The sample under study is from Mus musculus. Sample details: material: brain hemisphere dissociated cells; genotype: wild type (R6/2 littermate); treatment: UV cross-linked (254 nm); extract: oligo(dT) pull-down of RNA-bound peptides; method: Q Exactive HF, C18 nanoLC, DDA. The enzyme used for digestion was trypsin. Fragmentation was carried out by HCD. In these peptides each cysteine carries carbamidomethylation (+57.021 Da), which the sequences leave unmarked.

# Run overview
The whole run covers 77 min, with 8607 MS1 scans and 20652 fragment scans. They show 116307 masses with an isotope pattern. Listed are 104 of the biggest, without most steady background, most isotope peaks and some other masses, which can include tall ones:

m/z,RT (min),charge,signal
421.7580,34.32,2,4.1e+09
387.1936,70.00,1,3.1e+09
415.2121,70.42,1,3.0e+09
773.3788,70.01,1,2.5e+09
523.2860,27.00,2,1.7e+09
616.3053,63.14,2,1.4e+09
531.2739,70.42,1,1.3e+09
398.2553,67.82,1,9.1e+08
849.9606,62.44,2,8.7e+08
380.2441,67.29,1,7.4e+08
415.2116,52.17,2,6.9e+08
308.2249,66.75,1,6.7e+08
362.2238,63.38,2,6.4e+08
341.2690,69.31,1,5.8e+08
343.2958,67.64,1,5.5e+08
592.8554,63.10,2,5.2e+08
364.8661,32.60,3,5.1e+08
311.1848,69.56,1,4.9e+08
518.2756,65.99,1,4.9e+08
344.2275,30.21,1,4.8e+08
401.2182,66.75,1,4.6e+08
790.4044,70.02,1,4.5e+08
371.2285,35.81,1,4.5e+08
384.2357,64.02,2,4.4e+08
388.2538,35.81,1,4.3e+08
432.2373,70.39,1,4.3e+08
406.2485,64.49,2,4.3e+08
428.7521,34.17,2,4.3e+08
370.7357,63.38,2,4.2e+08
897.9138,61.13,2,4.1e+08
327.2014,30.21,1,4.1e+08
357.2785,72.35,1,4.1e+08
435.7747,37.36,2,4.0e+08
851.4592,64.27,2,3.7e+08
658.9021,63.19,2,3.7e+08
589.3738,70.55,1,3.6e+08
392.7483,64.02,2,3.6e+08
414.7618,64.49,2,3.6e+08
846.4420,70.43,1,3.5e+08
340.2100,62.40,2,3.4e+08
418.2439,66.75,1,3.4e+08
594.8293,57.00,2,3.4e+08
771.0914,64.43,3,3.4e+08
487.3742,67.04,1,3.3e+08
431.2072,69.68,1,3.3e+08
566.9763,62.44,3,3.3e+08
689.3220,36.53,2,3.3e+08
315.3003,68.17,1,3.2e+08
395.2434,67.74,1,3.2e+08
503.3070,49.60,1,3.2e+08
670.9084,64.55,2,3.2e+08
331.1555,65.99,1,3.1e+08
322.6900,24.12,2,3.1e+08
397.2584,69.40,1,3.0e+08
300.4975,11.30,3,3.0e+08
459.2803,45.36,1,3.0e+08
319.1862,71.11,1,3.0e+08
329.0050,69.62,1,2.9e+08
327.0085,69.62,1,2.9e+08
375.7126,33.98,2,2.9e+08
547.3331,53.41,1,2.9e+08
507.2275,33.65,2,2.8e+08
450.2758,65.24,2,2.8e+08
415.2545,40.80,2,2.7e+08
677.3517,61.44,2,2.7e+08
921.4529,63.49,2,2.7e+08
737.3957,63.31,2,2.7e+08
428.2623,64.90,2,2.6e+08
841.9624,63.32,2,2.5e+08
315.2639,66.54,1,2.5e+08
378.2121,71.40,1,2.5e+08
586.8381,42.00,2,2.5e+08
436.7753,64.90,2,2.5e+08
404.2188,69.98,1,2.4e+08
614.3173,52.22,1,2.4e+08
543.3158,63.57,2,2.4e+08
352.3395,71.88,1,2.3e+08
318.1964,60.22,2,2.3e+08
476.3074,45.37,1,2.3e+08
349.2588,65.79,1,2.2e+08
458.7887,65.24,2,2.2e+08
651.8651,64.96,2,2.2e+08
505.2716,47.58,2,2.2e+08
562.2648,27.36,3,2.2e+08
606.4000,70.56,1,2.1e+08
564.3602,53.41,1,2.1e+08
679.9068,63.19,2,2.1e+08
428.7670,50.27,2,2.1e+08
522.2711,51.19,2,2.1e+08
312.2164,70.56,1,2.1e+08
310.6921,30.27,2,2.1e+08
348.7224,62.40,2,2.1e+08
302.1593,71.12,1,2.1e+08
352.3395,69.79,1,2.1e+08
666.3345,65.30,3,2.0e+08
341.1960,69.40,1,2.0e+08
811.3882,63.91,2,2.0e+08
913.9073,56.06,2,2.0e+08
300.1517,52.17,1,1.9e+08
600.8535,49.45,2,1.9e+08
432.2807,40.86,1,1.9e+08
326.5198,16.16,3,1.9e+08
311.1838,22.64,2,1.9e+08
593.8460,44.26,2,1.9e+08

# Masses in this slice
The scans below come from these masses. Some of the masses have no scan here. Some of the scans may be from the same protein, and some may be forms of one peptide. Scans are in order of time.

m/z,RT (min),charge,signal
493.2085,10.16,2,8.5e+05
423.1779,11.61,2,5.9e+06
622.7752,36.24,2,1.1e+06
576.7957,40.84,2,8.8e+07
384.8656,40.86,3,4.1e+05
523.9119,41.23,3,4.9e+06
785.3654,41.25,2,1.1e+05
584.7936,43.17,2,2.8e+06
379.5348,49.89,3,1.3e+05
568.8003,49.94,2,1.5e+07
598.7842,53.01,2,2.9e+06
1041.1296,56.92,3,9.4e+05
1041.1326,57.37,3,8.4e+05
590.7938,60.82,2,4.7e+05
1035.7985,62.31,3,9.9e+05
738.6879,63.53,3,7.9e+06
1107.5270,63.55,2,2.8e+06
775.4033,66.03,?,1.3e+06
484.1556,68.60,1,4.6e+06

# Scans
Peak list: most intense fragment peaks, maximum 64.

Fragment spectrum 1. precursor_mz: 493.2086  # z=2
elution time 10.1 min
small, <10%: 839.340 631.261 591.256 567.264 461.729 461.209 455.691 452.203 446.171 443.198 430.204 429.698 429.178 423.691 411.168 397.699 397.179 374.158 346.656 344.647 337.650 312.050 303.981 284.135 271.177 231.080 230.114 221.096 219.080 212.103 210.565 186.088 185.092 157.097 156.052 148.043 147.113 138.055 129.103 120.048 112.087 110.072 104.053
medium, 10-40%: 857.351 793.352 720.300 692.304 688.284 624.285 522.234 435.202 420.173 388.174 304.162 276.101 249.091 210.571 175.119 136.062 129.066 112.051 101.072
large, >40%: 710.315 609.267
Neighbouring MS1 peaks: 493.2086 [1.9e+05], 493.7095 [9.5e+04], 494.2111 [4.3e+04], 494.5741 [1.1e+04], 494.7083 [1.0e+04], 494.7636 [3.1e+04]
Marked peaks:
175.119,y1 +R
304.162,y2 +E
435.202,y3 +M
522.234,y4 +S
609.267,y5 +S
710.315,y6 +T
857.351,y7 +M[+15.9949]
429.178,y7++
129.066,b2 +GA
276.101,b3 +M[+15.9949]
591.256,y5-H2O
692.304,y6-H2O
346.656,y6-H2O++
793.352,y7-CH4SO
839.340,y7-H2O
397.179,y7-CH4SO++
420.173,y7-H2O++
455.691,y8-H2O++
212.103,b3-CH4SO
446.171,b5-H2O
101.072,a2
461.209,p-CH4SO++
219.080,internal-AM[+15.9949]
221.096,internal-M[+15.9949]T-CO
231.080,internal-M[+15.9949]T-H2O
249.091,internal-M[+15.9949]T
104.053,imm M
112.087,imm R-NH3
Proposed peptide: GAM[+15.9949]TSSMER, confident

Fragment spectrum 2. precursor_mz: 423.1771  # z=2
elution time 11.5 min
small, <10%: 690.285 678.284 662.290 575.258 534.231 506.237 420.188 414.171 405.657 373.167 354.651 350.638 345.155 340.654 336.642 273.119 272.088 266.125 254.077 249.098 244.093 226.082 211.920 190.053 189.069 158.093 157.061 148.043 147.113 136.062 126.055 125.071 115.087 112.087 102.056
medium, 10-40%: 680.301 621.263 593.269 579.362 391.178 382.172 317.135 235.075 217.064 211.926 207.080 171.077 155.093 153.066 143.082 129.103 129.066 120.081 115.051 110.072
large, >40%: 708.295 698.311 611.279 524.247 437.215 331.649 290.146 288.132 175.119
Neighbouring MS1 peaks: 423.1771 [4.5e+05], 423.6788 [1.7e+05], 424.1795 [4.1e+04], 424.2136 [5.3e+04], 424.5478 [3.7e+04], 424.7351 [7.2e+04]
Marked peaks:
175.119,y1 +R
290.146,y2 +D
437.215,y3 +F
524.247,y4 +S
611.279,y5 +S
698.311,y6 +S
235.075,b2 +M[+15.9949]S
158.093,y1-NH3
273.119,y2-NH3
420.188,y3-NH3
506.237,y4-H2O
593.269,y5-H2O
680.301,y6-H2O
340.654,y6-H2O++
171.077,b2-CH4SO
217.064,b2-H2O
207.080,a2
391.178,p-CH4SO++
414.171,p-H2O++
112.087,imm R-NH3
120.081,imm F
Proposed peptide: M[+15.9949]SSSFDR, confident

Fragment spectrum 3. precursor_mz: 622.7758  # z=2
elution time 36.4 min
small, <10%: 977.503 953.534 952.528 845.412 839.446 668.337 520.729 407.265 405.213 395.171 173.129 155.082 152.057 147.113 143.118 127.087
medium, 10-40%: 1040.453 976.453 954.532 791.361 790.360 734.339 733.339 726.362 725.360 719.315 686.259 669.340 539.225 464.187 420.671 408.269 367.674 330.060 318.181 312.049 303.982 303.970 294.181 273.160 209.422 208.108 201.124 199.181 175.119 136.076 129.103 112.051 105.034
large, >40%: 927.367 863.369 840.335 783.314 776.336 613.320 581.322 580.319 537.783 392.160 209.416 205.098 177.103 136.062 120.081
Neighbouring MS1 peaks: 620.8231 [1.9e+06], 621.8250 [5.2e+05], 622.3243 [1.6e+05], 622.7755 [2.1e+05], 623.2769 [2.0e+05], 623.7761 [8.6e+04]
Marked peaks:
175.119,y1 +R
395.171,y3 +GM[+31.9898]
539.225,y5 +GS
686.259,y6 +M[+15.9949]
783.314,y7 +P
392.160,y7++
840.335,y8 +G
420.671,y8++
927.367,y9 +S
464.187,y9++
1040.453,y10 +L
520.729,y10++
205.098,b2 +GF
318.181,b3 +L
405.213,b4 +S
719.315,y7-CH4SO
776.336,y8-CH4SO
863.369,y9-CH4SO
976.453,y10-CH4SO
177.103,a2
120.081,imm F
Proposed peptide: GFLSGPM[+15.9949]GSGM[+31.9898]R, fairly confident

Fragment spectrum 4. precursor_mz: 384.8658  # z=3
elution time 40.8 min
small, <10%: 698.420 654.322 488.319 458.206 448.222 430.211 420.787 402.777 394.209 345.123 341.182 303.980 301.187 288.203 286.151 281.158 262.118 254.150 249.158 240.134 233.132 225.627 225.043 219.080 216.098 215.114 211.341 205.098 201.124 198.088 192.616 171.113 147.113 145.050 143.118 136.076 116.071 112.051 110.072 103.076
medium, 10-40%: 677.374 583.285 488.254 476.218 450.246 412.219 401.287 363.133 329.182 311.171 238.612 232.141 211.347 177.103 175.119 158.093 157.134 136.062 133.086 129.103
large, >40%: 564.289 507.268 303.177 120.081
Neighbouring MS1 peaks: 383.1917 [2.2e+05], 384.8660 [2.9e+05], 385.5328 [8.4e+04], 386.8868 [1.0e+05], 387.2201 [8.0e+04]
Marked peaks:
175.119,y1 +R
232.141,y2 +G
303.177,y3 +A
450.246,y4 +F
225.627,y4++
507.268,y5 +G
564.289,y6 +G
677.374,y7 +I
448.222,y9++ +AM[+15.9949]
171.113,b2 +LG
329.182,b4 +SA
476.218,b5 +M[+15.9949]
158.093,y1-NH3
215.114,y2-NH3
286.151,y3-NH3
240.134,b3-H2O
311.171,b4-H2O
412.219,b5-CH4SO
458.206,b5-H2O
143.118,a2
301.187,a4
177.103,internal-GF-CO
198.088,internal-GSA-H2O
205.098,internal-GF
216.098,internal-GSA
219.080,internal-AM[+15.9949]
262.118,internal-GGF
363.133,internal-GSAM[+15.9949]
120.081,imm F
Proposed peptide: LGSAM[+15.9949]IGGFAGR, confident

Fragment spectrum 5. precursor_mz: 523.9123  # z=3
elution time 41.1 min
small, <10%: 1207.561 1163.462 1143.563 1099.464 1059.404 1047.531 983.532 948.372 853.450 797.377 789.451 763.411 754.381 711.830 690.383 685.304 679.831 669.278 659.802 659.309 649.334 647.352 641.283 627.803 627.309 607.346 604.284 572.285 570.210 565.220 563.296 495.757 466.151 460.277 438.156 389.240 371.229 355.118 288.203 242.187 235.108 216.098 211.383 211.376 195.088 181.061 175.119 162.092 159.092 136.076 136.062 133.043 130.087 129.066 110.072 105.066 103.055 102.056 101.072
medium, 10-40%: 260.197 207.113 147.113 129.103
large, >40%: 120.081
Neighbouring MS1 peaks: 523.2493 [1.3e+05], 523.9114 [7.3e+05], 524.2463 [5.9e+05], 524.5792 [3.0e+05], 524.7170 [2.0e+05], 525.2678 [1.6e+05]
Marked peaks:
147.113,y1 +K
260.197,y2 +I
389.240,y3 +E
460.277,y4 +A
607.346,y5 +F
754.381,y6 +M[+15.9949]
853.450,y7 +V
495.757,y8++ +H
1047.531,y9 +G
1207.561,y10 +C
604.284,y10++
711.830,y12++ +SQ
235.108,b2 +FS
129.103,y1-H2O
130.087,y1-NH3
242.187,y2-H2O
371.229,y3-H2O
690.383,y6-CH4SO
789.451,y7-CH4SO
983.532,y9-CH4SO
1143.563,y10-CH4SO
572.285,y10-CH4SO++
659.309,y11-H2O++
659.802,y11-NH3++
679.831,y12-CH4SO++
207.113,a2
195.088,internal-GH
216.098,internal-SQ
355.118,internal-CGH
101.072,imm Q
102.056,imm E
110.072,imm H
120.081,imm F
133.043,imm C(cam)
Proposed peptide: FSQCGHVM[+15.9949]FAEIK, confident

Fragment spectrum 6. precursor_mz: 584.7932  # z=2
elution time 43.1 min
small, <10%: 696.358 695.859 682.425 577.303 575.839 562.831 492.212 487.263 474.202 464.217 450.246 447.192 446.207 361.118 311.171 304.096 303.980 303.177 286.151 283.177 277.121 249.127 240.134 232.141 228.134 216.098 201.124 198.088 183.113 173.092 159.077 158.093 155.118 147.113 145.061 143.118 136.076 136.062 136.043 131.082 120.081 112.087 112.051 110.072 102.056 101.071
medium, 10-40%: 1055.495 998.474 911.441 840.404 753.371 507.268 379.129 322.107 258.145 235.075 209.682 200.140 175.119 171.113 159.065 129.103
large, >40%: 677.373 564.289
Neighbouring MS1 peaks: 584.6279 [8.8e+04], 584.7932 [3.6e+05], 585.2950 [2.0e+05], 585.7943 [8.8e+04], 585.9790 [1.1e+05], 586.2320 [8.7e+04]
Compared with scan 4, the neutral mass is about 16.00 Da heavier. Recurring here: that scan's b2, y1, y2, y3, y4, y5, y6 and y7. Shifted by that mass: that scan's b5 to 492.212.
Marked peaks:
175.119,y1 +R
232.141,y2 +G
303.177,y3 +A
450.246,y4 +F
507.268,y5 +G
564.289,y6 +G
677.373,y7 +I
840.404,y8 +M[+31.9898]
911.441,y9 +A
998.474,y10 +S
1055.495,y11 +G
171.113,b2 +LG
258.145,b3 +S
492.212,b5 +AM[+31.9898]
158.093,y1-NH3
286.151,y3-NH3
240.134,b3-H2O
311.171,b4-H2O
474.202,b5-H2O
143.118,a2
464.217,a5
131.082,internal-SA-CO
145.061,internal-GS
159.077,internal-SA
198.088,internal-GSA-H2O
216.098,internal-GSA
228.134,internal-IGG
235.075,internal-AM[+31.9898]
249.127,internal-M[+31.9898]I-CO
277.121,internal-M[+31.9898]I
304.096,internal-SAM[+31.9898]-H2O
322.107,internal-SAM[+31.9898]
379.129,internal-GSAM[+31.9898]
112.087,imm R-NH3
120.081,imm F
Proposed peptide: LGSAM[+31.9898]IGGFAGR, fairly confident

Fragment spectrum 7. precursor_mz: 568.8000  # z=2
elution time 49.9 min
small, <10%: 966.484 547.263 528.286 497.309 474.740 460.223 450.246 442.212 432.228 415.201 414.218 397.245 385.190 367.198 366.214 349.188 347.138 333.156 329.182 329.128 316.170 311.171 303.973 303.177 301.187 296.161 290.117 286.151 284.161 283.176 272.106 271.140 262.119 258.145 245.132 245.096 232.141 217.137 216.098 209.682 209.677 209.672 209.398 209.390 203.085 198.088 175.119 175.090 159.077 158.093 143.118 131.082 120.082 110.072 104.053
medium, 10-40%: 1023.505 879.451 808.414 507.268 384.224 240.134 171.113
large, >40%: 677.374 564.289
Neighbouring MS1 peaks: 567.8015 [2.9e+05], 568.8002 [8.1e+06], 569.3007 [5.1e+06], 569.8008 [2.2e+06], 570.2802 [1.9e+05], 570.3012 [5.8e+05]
Against scan 4, the neutral mass is about 15.99 Da lighter. Recurring here: that scan's b4, y1, y2, y3, y4, y5, y6 and y7. Shifted by that mass: scan 4's b5 to 460.223.
Marked peaks:
175.119,y1 +R
232.141,y2 +G
303.177,y3 +A
450.246,y4 +F
507.268,y5 +G
564.289,y6 +G
677.374,y7 +I
808.414,y8 +M
879.451,y9 +A
966.484,y10 +S
1023.505,y11 +G
171.113,b2 +LG
258.145,b3 +S
329.182,b4 +A
460.223,b5 +M
158.093,y1-NH3
286.151,y3-NH3
547.263,y6-NH3
474.740,y10-H2O++
240.134,b3-H2O
311.171,b4-H2O
442.212,b5-H2O
143.118,a2
301.187,a4
432.228,a5
131.082,internal-SA-CO
159.077,internal-SA
175.090,internal-AM-CO
198.088,internal-GSA-H2O
203.085,internal-AM
216.098,internal-GSA
217.137,internal-MI-CO
245.132,internal-MI
262.119,internal-GGF
272.106,internal-SAM-H2O
290.117,internal-SAM
316.170,internal-AMI
333.156,internal-GGFA
347.138,internal-GSAM
104.053,imm M
120.082,imm F
Proposed peptide: LGSAMIGGFAGR, confident

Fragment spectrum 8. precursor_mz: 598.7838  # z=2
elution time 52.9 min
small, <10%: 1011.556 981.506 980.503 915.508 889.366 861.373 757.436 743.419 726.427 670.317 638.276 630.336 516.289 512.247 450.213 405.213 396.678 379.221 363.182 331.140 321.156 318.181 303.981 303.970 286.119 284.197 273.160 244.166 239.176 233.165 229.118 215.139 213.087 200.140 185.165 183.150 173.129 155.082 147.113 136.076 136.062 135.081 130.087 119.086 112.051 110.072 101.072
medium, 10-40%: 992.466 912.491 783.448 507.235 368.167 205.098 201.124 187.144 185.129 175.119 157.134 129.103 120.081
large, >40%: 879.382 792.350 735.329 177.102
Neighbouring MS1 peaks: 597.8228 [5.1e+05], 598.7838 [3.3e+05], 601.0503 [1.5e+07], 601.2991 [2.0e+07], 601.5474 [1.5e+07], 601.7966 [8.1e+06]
Against scan 3, this peptide measures about 47.98 Da lighter. Shared peaks include that scan's b2, b3, b4 and y1. Moved by the same mass, divided by the ion's charge: scan 3's y6 to 638.276, y7 to 735.329, y7++ to 368.167, y8 to 792.350, y8++ to 396.678.
Marked peaks:
175.119,y1 +R
363.182,y3 +GM
450.213,y4 +S
507.235,y5 +G
638.276,y6 +M
735.329,y7 +P
368.167,y7++
792.350,y8 +G
396.678,y8++
879.382,y9 +S
992.466,y10 +L
205.098,b2 +GF
318.181,b3 +L
405.213,b4 +S
861.373,y9-H2O
177.102,a2
155.082,internal-GP
173.129,internal-LS-CO
201.124,internal-LS
120.081,imm F
Proposed peptide: GFLSGPMGSGMR, confident
Another precursor seems to contribute: ALVEGPLNNLR, charge 2, m/z 598.34; its peaks: b2 185.129, b3 284.197, y4 516.289, y6 726.427, y7 783.448, y8 912.491, y9 1011.556

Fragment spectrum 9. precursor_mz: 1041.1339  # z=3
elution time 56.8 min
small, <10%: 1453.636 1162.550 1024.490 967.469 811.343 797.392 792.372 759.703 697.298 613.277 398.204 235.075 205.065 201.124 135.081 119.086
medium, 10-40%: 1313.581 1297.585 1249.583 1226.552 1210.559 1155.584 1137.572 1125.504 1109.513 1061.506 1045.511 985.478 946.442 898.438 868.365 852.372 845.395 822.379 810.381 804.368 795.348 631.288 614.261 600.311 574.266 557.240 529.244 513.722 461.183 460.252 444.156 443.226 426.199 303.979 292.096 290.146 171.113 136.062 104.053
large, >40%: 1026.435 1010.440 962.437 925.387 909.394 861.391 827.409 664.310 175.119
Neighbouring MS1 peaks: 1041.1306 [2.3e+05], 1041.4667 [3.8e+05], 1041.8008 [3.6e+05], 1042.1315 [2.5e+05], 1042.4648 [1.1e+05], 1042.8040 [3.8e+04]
Marked peaks:
175.119,y1 +R
290.146,y2 +D
460.252,y4 +GL
811.343,y7 +M[+31.9898]GM
868.365,y8 +G
925.387,y9 +G
1026.435,y10 +T
513.722,y10++
1125.504,y11 +V
1226.552,y12 +T
1313.581,y13 +S
171.113,b2 +IG
443.226,b5 +ASN
574.266,b6 +M
631.288,b7 +G
827.409,b9 +PV
985.478,b11 +GT
1155.584,b13 +GI
1453.636,y15-CH4SO
426.199,b5-NH3
557.240,b6-NH3
613.277,b7-H2O
614.261,b7-NH3
810.381,b9-NH3
967.469,b11-H2O
1024.490,b12-H2O
1137.572,b13-H2O
201.124,internal-IS
205.065,internal-GM[+15.9949]
235.075,internal-M[+15.9949]S
292.096,internal-SGM[+15.9949]
104.053,imm M
Proposed peptide: IGASNMGPVGTGISGSMSGM[+15.9949]STVTGGM[+31.9898]GMGLDR, doubtful; else IGASNMGPVGTGISGSM[+15.9949]SGMSTVTGGM[+31.9898]GMGLDR, doubtful; else IGASNMGPVGTGISGSMSGM[+15.9949]STVTGGMGM[+31.9898]GLDR, doubtful
These differ only in where the modification sits.

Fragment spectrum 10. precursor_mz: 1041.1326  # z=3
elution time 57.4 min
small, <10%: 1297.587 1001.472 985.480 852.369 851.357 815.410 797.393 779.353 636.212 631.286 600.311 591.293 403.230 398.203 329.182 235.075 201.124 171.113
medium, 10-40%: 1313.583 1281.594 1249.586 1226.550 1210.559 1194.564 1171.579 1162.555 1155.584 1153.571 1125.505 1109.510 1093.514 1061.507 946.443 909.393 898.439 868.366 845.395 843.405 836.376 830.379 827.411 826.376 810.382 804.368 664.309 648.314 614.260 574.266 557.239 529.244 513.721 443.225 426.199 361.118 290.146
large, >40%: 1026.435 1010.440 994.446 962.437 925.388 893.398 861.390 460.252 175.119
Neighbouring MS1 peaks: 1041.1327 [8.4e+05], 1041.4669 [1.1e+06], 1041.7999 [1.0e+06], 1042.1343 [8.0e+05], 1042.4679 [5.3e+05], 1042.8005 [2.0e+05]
Marked peaks: no ion series assigned
Proposed peptide: not identified

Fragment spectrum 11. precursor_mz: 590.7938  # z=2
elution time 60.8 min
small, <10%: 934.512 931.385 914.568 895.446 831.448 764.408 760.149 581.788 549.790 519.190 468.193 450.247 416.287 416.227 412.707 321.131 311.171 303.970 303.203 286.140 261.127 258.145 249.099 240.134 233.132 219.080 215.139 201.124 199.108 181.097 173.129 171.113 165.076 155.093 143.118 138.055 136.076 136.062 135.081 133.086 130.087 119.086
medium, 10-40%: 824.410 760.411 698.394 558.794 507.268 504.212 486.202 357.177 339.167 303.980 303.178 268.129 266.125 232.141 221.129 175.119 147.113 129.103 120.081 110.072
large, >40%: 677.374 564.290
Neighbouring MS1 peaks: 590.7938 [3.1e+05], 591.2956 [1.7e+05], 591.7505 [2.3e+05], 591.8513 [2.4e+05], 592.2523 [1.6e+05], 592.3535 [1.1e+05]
Against scan 4, the neutral mass is about 28.00 Da heavier. Shared peaks include scan 4's y1, y2, y3, y4, y5, y6 and y7. Moved by the same mass: scan 4's b2 to 199.108, b4 to 357.177, b5 to 504.212.
Marked peaks:
175.119,y1 +R
232.141,y2 +G
303.178,y3 +A
450.247,y4 +F
507.268,y5 +G
564.290,y6 +G
677.374,y7 +I
824.410,y8 +M[+15.9949]
412.707,y8++
895.446,y9 +A
199.108,b2 +[+27.9949]-LG
286.140,b3 +S
357.177,b4 +A
504.212,b5 +M[+15.9949]
760.411,y8-CH4SO
831.448,y9-CH4SO
181.097,b2-H2O
268.129,b3-H2O
339.167,b4-H2O
486.202,b5-H2O
171.113,a2
258.145,a3
558.794,p-CH4SO++
581.788,p-H2O++
219.080,internal-AM[+15.9949]
233.132,internal-M[+15.9949]I-CO
261.127,internal-M[+15.9949]I
120.081,imm F
Proposed peptide: [+27.9949]-LGSAM[+15.9949]IGGFAGR, fairly confident

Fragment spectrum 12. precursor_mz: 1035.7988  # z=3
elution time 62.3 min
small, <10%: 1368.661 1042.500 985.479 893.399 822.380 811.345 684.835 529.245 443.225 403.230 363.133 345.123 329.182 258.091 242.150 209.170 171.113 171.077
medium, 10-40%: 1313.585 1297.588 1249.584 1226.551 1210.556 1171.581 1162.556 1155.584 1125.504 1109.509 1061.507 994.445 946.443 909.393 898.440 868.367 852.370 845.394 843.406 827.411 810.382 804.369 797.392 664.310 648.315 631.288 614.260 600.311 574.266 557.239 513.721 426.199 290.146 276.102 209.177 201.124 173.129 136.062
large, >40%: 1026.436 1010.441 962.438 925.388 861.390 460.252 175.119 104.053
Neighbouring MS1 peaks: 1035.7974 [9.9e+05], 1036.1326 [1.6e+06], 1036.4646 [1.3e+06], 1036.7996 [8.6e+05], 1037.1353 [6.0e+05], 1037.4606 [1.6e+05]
Marked peaks:
175.119,y1 +R
290.146,y2 +D
403.230,y3 +L
460.252,y4 +G
664.310,y6 +GM[+15.9949]
811.345,y7 +M[+15.9949]
868.367,y8 +G
925.388,y9 +G
1026.436,y10 +T
513.721,y10++
1125.504,y11 +V
1226.551,y12 +T
1313.585,y13 +S
171.113,b2 +IG
242.150,b3 +A
329.182,b4 +S
443.225,b5 +N
574.266,b6 +M
631.288,b7 +G
827.411,b9 +PV
985.479,b11 +GT
1042.500,b12 +G
1155.584,b13 +I
600.311,y6-CH4SO
804.369,y8-CH4SO
861.390,y9-CH4SO
962.438,y10-CH4SO
1061.507,y11-CH4SO
1162.556,y12-CH4SO
1249.584,y13-CH4SO
426.199,b5-NH3
557.239,b6-NH3
614.260,b7-NH3
810.382,b9-NH3
1368.661,b16-H2O
173.129,internal-IS-CO
201.124,internal-IS
258.091,internal-GSM-H2O
276.102,internal-GSM
363.133,internal-SGSM
104.053,imm M
Proposed peptide: IGASNMGPVGTGISGSMSGMSTVTGGM[+15.9949]GM[+15.9949]GLDR, fairly confident; else IGASNMGPVGTGISGSMSGM[+15.9949]STVTGGM[+15.9949]GMGLDR, doubtful
These differ only in where the modification sits.

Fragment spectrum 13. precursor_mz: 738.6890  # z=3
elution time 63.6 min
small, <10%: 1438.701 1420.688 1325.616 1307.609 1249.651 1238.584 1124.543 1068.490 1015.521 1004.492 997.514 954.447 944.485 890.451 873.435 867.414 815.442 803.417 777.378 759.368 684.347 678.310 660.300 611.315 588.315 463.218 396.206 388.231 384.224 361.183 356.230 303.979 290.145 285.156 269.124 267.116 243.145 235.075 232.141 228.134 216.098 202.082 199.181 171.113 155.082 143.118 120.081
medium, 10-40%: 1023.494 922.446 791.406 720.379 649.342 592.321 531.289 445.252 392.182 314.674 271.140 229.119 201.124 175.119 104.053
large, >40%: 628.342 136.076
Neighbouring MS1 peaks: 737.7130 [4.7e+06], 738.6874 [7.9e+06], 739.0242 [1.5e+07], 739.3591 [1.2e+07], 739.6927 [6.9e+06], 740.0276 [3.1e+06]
Marked peaks:
175.119,y1 +R
232.141,y2 +G
388.231,y4 +GV
445.252,y5 +G
592.321,y6 +F
649.342,y7 +G
720.379,y8 +A
867.414,y9 +M[+15.9949]
954.447,y10 +S
1068.490,y11 +N
171.113,b2 +IG
228.134,b3 +G
285.156,b4 +G
384.224,b5 +V
588.315,b7 +GF
815.442,b10 +GGL
944.485,b11 +E
1015.521,b12 +A
803.417,y9-CH4SO
890.451,y10-CH4SO
1004.492,y11-CH4SO
684.347,b9-H2O
997.514,b12-H2O
143.118,a2
356.230,a5
271.140,internal-GGGV
104.053,imm M
120.081,imm F
Proposed peptide: IGGGVGFGGLEAMNSM[+15.9949]AGFGGVGR, confident

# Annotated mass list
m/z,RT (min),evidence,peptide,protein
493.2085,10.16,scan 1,GAM[+15.9949]TSSMER,Myef2
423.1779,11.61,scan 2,M[+15.9949]SSSFDR,Myef2
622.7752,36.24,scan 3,GFLSGPM[+15.9949]GSGM[+31.9898]R,Myef2
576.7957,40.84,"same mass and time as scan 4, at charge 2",LGSAM[+15.9949]IGGFAGR,Myef2
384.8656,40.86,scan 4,LGSAM[+15.9949]IGGFAGR,Myef2
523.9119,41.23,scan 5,FSQCGHVM[+15.9949]FAEIK,Myef2
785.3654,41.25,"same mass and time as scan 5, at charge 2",FSQCGHVM[+15.9949]FAEIK,Myef2
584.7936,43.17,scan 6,LGSAM[+31.9898]IGGFAGR,Myef2
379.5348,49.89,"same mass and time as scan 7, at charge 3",LGSAMIGGFAGR,Myef2
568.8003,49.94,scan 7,LGSAMIGGFAGR,Myef2
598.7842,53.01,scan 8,GFLSGPMGSGMR,Myef2
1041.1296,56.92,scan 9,IGASNMGPVGTGISGSMSGM[+15.9949]STVTGGM[+31.9898]GMGLDR (site uncertain),Myef2
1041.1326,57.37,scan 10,not assigned,-
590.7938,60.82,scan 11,[+27.9949]-LGSAM[+15.9949]IGGFAGR,Myef2
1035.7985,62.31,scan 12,IGASNMGPVGTGISGSMSGMSTVTGGM[+15.9949]GM[+15.9949]GLDR (site uncertain),Myef2
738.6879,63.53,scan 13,IGGGVGFGGLEAMNSM[+15.9949]AGFGGVGR,Myef2
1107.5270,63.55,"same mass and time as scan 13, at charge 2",IGGGVGFGGLEAMNSM[+15.9949]AGFGGVGR,Myef2
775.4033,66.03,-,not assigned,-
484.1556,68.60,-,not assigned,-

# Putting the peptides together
- Scans 1, 2, 3, 4, 5, 6, 7, 8, 9, 11, 12 and 13: 7 peptides of Myelin expression factor 2 (Myef2, Q8C854). These scans cover residues 368-391, 398-406, 426-477, 495-506 and 534-546 of its 591 residues.